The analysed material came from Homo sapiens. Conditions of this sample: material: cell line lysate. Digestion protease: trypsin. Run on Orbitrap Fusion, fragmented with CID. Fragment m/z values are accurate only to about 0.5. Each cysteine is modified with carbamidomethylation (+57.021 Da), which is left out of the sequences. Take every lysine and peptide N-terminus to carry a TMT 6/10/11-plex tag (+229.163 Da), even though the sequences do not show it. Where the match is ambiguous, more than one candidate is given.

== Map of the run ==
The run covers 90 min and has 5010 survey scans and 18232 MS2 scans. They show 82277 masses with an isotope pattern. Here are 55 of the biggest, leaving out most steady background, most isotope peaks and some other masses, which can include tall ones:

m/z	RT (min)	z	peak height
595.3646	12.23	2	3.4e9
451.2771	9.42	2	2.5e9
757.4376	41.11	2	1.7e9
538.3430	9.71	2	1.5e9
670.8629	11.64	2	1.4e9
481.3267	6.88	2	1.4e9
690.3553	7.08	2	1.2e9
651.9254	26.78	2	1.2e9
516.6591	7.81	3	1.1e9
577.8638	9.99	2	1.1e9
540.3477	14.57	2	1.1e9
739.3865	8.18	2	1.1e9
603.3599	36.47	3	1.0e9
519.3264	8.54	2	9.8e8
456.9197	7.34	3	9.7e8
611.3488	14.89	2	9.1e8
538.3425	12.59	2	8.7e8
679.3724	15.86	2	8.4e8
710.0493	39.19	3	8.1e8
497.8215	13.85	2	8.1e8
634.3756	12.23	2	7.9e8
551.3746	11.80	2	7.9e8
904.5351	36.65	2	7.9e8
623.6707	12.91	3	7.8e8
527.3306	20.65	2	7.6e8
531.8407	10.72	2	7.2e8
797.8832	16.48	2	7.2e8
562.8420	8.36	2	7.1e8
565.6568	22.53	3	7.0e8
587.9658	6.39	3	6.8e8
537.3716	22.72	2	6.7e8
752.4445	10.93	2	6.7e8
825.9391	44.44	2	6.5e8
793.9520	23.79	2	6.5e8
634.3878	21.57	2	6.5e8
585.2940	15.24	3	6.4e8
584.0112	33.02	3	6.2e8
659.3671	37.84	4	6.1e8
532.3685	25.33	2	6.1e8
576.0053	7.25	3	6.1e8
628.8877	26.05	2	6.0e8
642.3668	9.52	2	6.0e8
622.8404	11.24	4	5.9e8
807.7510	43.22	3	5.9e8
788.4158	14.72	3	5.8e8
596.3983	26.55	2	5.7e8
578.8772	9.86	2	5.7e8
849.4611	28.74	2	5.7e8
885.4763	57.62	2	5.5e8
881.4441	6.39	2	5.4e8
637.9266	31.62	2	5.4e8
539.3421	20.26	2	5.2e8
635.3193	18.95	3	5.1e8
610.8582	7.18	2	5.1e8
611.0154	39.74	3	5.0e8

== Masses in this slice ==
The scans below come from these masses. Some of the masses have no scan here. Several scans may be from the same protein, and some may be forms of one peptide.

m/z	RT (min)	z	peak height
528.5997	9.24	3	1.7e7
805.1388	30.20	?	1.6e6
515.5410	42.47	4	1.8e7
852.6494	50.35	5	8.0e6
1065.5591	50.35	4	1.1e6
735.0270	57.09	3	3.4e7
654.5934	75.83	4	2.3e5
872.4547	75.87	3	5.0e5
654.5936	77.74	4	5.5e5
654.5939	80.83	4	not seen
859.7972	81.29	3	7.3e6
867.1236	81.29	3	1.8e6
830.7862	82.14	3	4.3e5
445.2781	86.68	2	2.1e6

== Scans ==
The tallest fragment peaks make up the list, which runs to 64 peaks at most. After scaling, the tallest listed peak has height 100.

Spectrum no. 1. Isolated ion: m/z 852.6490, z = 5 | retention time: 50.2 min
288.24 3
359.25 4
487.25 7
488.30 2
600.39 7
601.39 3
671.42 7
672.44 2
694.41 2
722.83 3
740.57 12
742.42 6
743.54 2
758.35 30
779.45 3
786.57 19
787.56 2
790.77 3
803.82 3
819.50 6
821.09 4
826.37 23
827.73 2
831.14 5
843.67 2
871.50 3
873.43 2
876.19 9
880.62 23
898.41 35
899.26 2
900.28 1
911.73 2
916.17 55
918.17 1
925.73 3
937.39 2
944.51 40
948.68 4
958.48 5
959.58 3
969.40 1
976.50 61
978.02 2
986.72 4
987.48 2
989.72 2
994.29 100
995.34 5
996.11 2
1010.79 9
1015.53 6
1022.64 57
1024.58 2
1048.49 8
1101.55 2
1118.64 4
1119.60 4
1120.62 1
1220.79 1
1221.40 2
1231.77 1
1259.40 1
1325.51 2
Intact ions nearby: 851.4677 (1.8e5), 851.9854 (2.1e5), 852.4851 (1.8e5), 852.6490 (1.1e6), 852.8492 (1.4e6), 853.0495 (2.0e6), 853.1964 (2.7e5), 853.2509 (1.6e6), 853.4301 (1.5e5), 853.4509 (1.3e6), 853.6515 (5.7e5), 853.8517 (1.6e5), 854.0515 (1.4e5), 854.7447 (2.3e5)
Assignments: 487.25 -> y_4; 671.42 -> y_6; 600.39 -> y_5; 742.42 -> y_7; 958.48 -> y_9; 1118.64 -> y_10; 359.25 -> y_3; 1119.60 -> y_10 13C; 288.24 -> y_2; 871.50 -> y_8; 959.58 -> y_9 13C; 601.39 -> y_5 13C; 488.30 -> y_4 13C
Putative IDs:
- KLADDVDLEQVANETHGHVGADLAALCSEAALQAIR, probability 0.90

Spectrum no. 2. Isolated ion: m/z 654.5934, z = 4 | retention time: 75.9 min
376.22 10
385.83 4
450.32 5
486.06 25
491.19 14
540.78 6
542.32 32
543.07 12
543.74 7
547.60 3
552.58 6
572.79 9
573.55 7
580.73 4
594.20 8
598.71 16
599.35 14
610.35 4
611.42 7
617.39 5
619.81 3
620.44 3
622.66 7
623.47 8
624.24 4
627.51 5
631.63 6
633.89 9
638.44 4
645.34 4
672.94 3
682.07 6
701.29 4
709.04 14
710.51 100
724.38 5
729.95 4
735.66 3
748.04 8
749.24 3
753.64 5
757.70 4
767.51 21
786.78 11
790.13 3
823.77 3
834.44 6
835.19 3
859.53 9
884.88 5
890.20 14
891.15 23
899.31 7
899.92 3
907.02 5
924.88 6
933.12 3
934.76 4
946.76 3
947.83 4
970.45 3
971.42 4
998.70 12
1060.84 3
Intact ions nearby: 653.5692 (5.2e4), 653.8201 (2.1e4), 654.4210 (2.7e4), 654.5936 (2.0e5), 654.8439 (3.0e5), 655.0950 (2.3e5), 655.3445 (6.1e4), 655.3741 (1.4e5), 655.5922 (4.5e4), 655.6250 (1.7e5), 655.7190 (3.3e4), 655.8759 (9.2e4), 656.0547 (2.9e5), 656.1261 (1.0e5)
Assignments: 710.51 -> y_10²⁺; 542.32 -> b_8²⁺; 486.06 -> y_6²⁺ or b_7²⁺; 598.71 -> b_9²⁺; 491.19 -> y_2; 998.70 -> b_16²⁺; 376.22 -> y_1; 971.42 -> y_6; 970.45 -> b_7
Putative IDs:
- SLQDIIAILGM(ox)DELSEEDK + a sodium ion in place of a proton (+21.982 Da) (site open), probability 0.90

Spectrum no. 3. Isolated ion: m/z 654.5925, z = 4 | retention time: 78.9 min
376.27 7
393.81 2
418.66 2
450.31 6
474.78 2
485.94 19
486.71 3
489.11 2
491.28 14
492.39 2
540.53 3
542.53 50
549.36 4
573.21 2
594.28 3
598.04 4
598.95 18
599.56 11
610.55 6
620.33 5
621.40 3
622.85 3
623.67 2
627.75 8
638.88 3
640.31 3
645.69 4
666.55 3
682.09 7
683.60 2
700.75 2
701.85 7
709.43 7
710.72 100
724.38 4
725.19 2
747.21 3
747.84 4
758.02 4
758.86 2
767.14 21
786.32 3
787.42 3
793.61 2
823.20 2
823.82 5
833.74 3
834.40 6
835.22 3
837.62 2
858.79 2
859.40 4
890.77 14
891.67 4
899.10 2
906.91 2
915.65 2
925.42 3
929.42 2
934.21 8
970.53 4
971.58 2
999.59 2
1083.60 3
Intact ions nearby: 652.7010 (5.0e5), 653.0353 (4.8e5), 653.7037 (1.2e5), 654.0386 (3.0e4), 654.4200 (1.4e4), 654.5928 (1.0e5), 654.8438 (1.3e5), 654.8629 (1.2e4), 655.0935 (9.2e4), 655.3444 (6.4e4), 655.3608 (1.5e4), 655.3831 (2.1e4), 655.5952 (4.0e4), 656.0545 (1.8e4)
Same precursor as scan 2, but 3 min later. A modification may sit on another residue here, which would move the fragments between the two sites. Shared peaks include that scan's b_7, b_8²⁺, b_9²⁺, y_1, y_2 and y_10²⁺.
Assignments: 710.72 -> y_10²⁺; 542.53 -> b_8²⁺; 767.14 -> y_11²⁺; 485.94 -> b_7²⁺; 598.95 -> b_9²⁺; 491.28 -> y_2; 890.77 -> b_14²⁺; 627.75 -> b_10²⁺; 376.27 -> y_1; 620.33 -> y_3; 970.53 -> b_7; 786.32 -> b_5; 1083.60 -> b_8; 971.58 -> b_7 13C; 492.39 -> y_2 13C
Putative IDs:
- SLQDIIAILGM(ox)DELSEEDK, carrying a sodium ion in place of a proton (+21.982 Da) at an undetermined site, probability 0.90

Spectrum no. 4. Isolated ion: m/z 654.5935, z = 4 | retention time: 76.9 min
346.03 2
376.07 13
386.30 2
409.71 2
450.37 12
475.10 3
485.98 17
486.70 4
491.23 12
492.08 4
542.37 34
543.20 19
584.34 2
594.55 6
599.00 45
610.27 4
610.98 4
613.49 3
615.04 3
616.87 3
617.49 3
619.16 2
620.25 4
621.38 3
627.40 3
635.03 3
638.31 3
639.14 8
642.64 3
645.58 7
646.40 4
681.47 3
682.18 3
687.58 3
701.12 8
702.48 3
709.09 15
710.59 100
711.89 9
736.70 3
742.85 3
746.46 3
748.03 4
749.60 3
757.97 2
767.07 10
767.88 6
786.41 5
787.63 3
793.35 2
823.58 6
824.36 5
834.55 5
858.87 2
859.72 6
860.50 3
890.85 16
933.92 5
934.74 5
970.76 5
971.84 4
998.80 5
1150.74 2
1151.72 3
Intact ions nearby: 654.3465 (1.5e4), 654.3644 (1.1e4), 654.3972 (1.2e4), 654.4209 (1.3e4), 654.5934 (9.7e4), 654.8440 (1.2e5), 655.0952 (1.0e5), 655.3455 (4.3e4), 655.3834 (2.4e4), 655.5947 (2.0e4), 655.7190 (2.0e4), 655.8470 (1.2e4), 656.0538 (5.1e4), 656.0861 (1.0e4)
Same precursor as scan 2. A modification may sit on another residue here, which would move the fragments between the two sites. The peaks in common include scan 2's b_8²⁺, b_9²⁺, y_1, y_2 and y_10²⁺.
Assignments: 710.59 -> y_10²⁺; 599.00 -> b_9²⁺; 542.37 -> b_8²⁺; 485.98 -> b_7²⁺; 890.85 -> b_14²⁺; 376.07 -> y_1; 491.23 -> y_2; 450.37 -> b_6²⁺; 767.07 -> y_11²⁺; 786.41 -> b_5; 492.08 -> y_2 13C; 620.25 -> y_3; 858.87 -> y_13²⁺
Putative IDs:
- SLQDIIAILGM(ox)DELSEEDK with a sodium ion in place of a proton (+21.982 Da); the site is not settled, probability 0.90

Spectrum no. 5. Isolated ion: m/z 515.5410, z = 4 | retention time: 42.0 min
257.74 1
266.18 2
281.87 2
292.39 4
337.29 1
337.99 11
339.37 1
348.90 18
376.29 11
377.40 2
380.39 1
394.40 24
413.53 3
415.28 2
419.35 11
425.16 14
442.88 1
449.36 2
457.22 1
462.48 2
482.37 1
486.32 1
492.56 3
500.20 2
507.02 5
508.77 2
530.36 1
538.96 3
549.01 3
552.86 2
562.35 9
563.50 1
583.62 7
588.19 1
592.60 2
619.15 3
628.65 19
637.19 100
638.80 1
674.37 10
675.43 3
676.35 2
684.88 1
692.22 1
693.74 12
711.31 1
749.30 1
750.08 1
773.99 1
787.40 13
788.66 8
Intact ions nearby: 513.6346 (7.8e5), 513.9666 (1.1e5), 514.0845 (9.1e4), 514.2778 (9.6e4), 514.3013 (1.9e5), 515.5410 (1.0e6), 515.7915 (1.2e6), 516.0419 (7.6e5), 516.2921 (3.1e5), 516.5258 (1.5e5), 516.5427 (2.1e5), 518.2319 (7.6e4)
Assignments: 637.19 -> y_9²⁺; 394.40 -> b_5²⁺ or y_4-H2O²⁺; 787.40 -> b_5; 693.74 -> y_10²⁺; 376.29 -> y_1; 674.37 -> b_4; 562.35 -> y_2; 675.43 -> b_4 13C; 549.01 -> b_8²⁺; 538.96 -> y_7²⁺; 415.28 -> b_2; 592.60 -> b_9²⁺; 377.40 -> y_1 13C; 563.50 -> y_2 13C
Putative IDs:
- GQVCLPVISAENWK, probability 0.99

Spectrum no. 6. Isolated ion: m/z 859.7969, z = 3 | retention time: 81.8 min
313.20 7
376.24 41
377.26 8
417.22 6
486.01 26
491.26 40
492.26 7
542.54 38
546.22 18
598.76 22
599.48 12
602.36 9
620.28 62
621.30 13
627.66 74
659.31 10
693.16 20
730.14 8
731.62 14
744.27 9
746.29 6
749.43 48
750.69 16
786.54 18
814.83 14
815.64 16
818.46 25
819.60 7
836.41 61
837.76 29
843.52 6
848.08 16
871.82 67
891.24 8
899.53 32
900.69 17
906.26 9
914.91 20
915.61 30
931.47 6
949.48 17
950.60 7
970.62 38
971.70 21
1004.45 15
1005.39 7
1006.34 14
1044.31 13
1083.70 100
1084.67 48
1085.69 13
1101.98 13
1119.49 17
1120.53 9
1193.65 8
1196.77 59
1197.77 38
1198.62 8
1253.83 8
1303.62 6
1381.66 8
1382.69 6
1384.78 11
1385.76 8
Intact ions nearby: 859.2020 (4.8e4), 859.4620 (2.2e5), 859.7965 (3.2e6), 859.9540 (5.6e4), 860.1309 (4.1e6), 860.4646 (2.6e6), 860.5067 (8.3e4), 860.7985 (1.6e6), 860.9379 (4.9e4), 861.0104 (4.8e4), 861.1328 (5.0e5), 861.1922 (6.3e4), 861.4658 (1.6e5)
Against scan 3, the neutral mass is about 37.97 Da lighter. The peaks in common include scan 3's b_7²⁺, b_8, b_8²⁺, b_9²⁺, b_10²⁺, y_1, y_2 and y_3. Moved by the same mass, divided by the ion's charge: that scan's b_14²⁺ to 871.82.
Assignments: 1083.70 -> b_8; 627.66 -> b_10²⁺; 871.82 -> b_14²⁺; 620.28 -> y_3; 836.41 -> y_5; 1196.77 -> b_9; 1084.67 -> b_8 13C; 749.43 -> y_4; 376.24 -> y_1; 491.26 -> y_2; 970.62 -> b_7; 1197.77 -> b_9 13C; 542.54 -> b_8²⁺; 899.53 -> b_6; 486.01 -> b_7²⁺; 818.46 -> y_5-H2O; 598.76 -> b_9²⁺; 971.70 -> b_7 13C; 693.16 -> b_11²⁺; 914.91 -> b_15²⁺; 786.54 -> b_5; 949.48 -> y_6; 900.69 -> b_6 13C; 750.69 -> b_12²⁺; 814.83 -> b_13²⁺; 1101.98 -> b_18²⁺; 621.30 -> y_3 13C; 1044.31 -> b_17²⁺; 1384.78 -> b_11; 602.36 -> y_3-H2O; 906.26 -> b_15-H2O²⁺; 1385.76 -> b_11 13C; 1381.66 -> y_10; 1253.83 -> b_10; 377.26 -> y_1 13C; 1193.65 -> y_8; 492.26 -> y_2 13C; 950.60 -> y_6 13C; 819.60 -> y_5-H2O 13C; 931.47 -> y_6-H2O; 1382.69 -> y_10 13C
Putative IDs:
- SLQDIIAILGMDELSEEDK, probability 0.99

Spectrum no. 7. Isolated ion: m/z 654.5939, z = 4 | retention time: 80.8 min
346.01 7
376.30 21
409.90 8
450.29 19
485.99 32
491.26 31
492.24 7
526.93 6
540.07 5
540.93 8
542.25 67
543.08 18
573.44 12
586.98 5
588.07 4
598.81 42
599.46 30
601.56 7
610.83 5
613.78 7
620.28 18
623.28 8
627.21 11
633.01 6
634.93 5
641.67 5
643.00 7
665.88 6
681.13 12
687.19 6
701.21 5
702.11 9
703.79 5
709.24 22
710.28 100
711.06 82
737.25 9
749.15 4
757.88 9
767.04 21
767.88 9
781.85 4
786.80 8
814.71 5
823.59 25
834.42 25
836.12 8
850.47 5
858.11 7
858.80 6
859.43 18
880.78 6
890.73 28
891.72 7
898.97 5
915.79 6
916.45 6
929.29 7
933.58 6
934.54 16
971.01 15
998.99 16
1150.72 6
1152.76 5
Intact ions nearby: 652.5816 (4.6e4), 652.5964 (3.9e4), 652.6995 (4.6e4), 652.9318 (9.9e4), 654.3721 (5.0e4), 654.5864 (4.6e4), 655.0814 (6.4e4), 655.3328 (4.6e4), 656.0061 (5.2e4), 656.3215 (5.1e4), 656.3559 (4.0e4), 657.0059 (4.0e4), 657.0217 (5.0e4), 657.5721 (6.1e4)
Same precursor as scan 4, but 4 min later. A modification may sit on another residue here, which would move the fragments between the two sites. Recurring here: scan 4's b_8²⁺, b_9²⁺, b_14²⁺, y_1, y_2, y_3, y_10²⁺ and y_11²⁺.
Assignments: 710.28 -> y_10²⁺; 542.25 -> b_8²⁺; 598.81 -> b_9²⁺; 485.99 -> b_7²⁺; 491.26 -> y_2; 890.73 -> b_14²⁺; 823.59 -> y_12²⁺; 834.42 -> b_13²⁺; 767.04 -> y_11²⁺; 376.30 -> y_1; 450.29 -> b_6²⁺; 620.28 -> y_3; 998.99 -> b_16²⁺; 627.21 -> b_10²⁺; 757.88 -> y_11-H2O²⁺; 492.24 -> y_2 13C
Putative IDs:
- SLQDIIAILGM(ox)DELSEEDK with a sodium ion in place of a proton (+21.982 Da); the site is not settled, probability 0.90

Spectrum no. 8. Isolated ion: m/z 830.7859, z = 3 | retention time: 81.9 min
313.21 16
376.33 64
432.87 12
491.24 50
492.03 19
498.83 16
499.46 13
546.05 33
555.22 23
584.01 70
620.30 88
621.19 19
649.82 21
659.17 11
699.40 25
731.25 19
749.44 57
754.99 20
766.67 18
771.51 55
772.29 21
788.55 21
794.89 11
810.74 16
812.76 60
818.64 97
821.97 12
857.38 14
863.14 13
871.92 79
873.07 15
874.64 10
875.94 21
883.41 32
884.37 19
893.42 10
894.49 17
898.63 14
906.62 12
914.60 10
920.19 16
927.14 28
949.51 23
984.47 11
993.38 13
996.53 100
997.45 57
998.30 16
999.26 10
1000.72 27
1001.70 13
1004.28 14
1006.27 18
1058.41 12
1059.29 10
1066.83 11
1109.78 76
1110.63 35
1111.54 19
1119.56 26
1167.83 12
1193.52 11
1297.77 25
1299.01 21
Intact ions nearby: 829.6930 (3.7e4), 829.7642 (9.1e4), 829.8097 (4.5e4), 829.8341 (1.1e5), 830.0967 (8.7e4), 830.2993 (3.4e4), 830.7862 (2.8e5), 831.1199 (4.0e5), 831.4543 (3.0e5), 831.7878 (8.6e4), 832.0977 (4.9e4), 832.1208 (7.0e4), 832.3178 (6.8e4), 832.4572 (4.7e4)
Compared with scan 6, the neutral mass is about 87.03 Da lighter. Recurring here: scan 6's y_1, y_2, y_3, y_4, y_6 and y_8. Moved by the same mass, divided by the ion's charge: scan 6's b_5 to 699.40 (b_4 here), b_7 to 883.41 (b_6 here), b_8 to 996.53 (b_7 here), b_9 to 1109.78 (b_8 here), b_10²⁺ to 584.01 (b_9²⁺ here).
Assignments: 996.53 -> b_7; 620.30 -> y_3; 871.92 -> b_14²⁺; 1109.78 -> b_8; 584.01 -> b_9²⁺; 376.33 -> y_1; 997.45 -> b_7 13C; 749.44 -> y_4; 771.51 -> b_12²⁺; 491.24 -> y_2; 1110.63 -> b_8 13C; 883.41 -> b_6; 927.14 -> b_15-H2O²⁺; 1000.72 -> b_16²⁺; 699.40 -> b_4; 1297.77 -> b_10; 949.51 -> y_6; 649.82 -> b_10²⁺; 884.37 -> b_6 13C; 621.19 -> y_3 13C; 1058.41 -> b_17²⁺; 1193.52 -> y_8
Putative IDs:
- LQDIIAILGMDELSEEDK, probability 0.99

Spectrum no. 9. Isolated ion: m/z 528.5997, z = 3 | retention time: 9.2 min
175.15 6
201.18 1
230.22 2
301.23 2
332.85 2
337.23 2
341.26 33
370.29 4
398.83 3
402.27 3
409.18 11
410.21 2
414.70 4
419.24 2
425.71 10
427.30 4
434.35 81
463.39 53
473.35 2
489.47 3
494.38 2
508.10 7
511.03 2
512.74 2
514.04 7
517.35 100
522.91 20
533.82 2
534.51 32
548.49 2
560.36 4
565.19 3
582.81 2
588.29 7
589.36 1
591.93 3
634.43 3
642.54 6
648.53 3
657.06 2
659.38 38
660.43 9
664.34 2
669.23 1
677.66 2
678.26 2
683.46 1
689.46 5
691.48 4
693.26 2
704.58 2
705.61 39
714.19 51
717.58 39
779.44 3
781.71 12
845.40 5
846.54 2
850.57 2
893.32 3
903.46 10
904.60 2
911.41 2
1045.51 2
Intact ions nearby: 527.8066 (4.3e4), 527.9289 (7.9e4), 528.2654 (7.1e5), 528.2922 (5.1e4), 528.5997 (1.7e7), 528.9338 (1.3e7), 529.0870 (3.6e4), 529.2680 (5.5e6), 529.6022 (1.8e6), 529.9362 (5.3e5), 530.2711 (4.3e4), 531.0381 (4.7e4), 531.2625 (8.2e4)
Assignments: no assignments
Putative IDs: no peptide assigned

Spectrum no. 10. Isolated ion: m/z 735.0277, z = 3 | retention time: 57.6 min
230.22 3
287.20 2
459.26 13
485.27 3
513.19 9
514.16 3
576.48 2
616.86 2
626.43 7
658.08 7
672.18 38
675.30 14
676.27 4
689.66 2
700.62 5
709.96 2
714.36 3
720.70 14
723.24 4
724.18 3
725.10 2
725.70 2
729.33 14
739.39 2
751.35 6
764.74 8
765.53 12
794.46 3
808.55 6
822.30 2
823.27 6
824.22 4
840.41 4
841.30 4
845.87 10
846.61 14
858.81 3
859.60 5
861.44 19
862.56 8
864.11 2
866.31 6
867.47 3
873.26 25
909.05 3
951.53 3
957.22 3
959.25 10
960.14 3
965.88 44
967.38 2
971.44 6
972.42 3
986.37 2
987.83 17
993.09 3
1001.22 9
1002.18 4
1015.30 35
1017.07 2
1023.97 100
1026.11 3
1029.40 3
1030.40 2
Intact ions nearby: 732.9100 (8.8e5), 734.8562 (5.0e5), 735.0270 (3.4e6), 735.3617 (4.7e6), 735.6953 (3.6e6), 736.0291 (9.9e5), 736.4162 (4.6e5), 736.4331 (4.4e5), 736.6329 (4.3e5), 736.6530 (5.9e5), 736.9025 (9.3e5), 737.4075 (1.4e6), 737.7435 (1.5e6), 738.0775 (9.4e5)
Assignments: 965.88 -> b_15²⁺; 1015.30 -> b_16²⁺; 873.26 -> b_13²⁺; 675.30 -> y_6; 729.33 -> prec-H2O³⁺; 459.26 -> y_4; 845.87 -> y_14²⁺; 959.25 -> y_16²⁺; 513.19 -> b_3; 764.74 -> b_11²⁺; 626.43 -> b_4; 676.27 -> y_6 13C; 840.41 -> b_6; 485.27 -> a_3; 514.16 -> b_3 13C; 287.20 -> b_1; 739.39 -> b_5
Putative IDs:
- GPELLTM(ox)WFGESEANVR and a sodium ion in place of a proton (+21.982 Da), position not fixed by the fragments, probability 0.75
- GPELLTMW(ox)FGESEANVR + a sodium ion in place of a proton (+21.982 Da) (site open), probability 0.15

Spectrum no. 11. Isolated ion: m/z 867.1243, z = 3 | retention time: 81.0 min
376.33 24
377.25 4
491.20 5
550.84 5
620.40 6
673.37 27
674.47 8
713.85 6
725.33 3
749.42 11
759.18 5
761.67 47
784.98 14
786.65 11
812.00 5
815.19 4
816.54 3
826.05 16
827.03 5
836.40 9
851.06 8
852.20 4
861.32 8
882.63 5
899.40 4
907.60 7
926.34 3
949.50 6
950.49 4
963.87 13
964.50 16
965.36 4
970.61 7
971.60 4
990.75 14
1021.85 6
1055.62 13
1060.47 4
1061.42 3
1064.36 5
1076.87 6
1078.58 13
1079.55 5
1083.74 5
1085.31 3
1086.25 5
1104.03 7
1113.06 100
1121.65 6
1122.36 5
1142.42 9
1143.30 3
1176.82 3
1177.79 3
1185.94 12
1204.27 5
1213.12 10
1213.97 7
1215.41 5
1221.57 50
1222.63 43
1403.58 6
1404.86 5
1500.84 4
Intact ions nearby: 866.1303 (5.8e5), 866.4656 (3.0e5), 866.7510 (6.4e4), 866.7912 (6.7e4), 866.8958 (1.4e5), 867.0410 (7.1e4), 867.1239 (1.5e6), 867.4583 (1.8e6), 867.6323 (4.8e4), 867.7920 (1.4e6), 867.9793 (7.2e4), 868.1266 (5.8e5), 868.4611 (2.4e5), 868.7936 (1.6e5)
Compared with scan 3, this peptide measures about 15.99 Da lighter. The peaks in common include scan 3's b_5, b_7, b_8, y_1 and y_3.
Assignments: 761.67 -> b_12²⁺; 673.37 -> b_4; 376.33 -> y_1; 964.50 -> y_15²⁺; 826.05 -> b_13²⁺; 990.75 -> b_16²⁺; 1078.58 -> y_7; 749.42 -> y_4; 786.65 -> b_5; 836.40 -> y_5; 1142.42 -> y_18²⁺; 674.47 -> b_4 13C; 851.06 -> y_13²⁺; 970.61 -> b_7; 907.60 -> y_14²⁺; 1403.58 -> y_10; 620.40 -> y_3; 949.50 -> y_6; 1079.55 -> y_7 13C; 1083.74 -> b_8; 1060.47 -> y_7-H2O; 971.60 -> b_7 13C; 377.25 -> y_1 13C; 950.49 -> y_6 13C; 1061.42 -> y_7-H2O 13C
Putative IDs:
- SLQDIIAILGMDELSEEDK + a sodium ion in place of a proton (+21.982 Da) (site open), probability 0.90

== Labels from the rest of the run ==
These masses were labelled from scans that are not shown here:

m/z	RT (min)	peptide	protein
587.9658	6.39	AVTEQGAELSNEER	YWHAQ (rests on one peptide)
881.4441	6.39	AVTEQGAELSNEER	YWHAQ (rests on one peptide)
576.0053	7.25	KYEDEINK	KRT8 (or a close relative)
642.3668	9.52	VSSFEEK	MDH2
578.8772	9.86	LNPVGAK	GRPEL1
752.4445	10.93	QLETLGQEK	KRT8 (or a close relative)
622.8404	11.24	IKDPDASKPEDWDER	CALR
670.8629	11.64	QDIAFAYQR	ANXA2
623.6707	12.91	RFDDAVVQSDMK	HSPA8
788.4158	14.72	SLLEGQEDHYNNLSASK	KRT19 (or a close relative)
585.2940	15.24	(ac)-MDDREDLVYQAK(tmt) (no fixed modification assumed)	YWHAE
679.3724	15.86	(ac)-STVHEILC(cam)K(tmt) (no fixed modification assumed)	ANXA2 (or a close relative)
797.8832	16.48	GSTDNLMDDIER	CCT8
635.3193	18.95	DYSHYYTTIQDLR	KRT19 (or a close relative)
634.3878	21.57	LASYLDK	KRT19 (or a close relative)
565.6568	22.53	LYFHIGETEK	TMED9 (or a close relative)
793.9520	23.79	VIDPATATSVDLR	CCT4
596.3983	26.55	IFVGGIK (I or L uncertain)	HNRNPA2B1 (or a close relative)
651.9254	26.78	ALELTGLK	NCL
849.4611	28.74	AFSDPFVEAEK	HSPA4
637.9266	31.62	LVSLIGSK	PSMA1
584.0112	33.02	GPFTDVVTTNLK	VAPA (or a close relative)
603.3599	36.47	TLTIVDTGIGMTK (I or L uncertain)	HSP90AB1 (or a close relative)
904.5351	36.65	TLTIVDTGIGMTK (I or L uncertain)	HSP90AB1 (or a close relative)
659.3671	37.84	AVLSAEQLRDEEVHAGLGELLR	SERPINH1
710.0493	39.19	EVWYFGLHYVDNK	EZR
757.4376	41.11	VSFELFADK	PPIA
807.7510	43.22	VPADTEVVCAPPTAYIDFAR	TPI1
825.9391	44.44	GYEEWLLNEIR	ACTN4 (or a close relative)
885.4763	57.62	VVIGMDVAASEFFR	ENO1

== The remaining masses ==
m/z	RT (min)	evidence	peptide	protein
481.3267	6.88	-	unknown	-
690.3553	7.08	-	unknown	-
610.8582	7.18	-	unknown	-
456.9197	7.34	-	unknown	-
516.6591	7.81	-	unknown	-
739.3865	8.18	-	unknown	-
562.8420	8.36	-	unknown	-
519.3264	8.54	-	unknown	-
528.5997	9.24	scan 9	unknown	-
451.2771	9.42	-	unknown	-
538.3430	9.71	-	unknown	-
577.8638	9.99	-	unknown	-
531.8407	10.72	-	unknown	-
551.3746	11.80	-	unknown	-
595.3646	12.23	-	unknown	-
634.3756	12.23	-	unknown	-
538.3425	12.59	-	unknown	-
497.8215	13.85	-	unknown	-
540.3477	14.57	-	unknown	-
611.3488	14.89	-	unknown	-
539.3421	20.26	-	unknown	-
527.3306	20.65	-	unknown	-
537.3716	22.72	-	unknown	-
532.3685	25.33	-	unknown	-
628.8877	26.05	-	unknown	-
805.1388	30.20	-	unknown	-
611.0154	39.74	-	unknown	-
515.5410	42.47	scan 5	GQVCLPVISAENWK	UBE2L3 (or a close relative)
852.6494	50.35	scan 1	KLADDVDLEQVANETHGHVGADLAALCSEAALQAIR	VCP
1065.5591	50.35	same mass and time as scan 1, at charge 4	KLADDVDLEQVANETHGHVGADLAALCSEAALQAIR	VCP
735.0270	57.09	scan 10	GPELLTM(ox)WFGESEANVR, carrying a sodium ion in place of a proton (+21.982 Da) at an undetermined site (site uncertain)	VCP
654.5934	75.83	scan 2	SLQDIIAILGM(ox)DELSEEDK with a sodium ion in place of a proton (+21.982 Da); the site is not settled	ATP5F1B
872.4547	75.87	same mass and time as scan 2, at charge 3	SLQDIIAILGM(ox)DELSEEDK + a sodium ion in place of a proton (+21.982 Da) (site open)	ATP5F1B
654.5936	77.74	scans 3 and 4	SLQDIIAILGM(ox)DELSEEDK plus a sodium ion in place of a proton (+21.982 Da), site not determined	ATP5F1B
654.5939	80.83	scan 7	SLQDIIAILGM(ox)DELSEEDK with a sodium ion in place of a proton (+21.982 Da); the site is not settled	ATP5F1B
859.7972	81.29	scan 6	SLQDIIAILGMDELSEEDK	ATP5F1B
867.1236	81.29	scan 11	SLQDIIAILGMDELSEEDK with a sodium ion in place of a proton (+21.982 Da) (unlocalised)	ATP5F1B
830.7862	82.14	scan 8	LQDIIAILGMDELSEEDK	ATP5F1B
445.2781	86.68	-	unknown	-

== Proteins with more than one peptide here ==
- Scans 1 and 10: 2 peptides of Transitional endoplasmic reticulum ATPase (VCP, P55072). These scans cover residues 389-424 and 544-560 of its 806 residues.
- Scans 2, 3, 4, 6, 7, 8 and 11: 2 peptides of ATP synthase F(1) complex subunit beta, mitochondrial (ATP5F1B, P06576). These scans cover residues 433-451 of its 529 residues.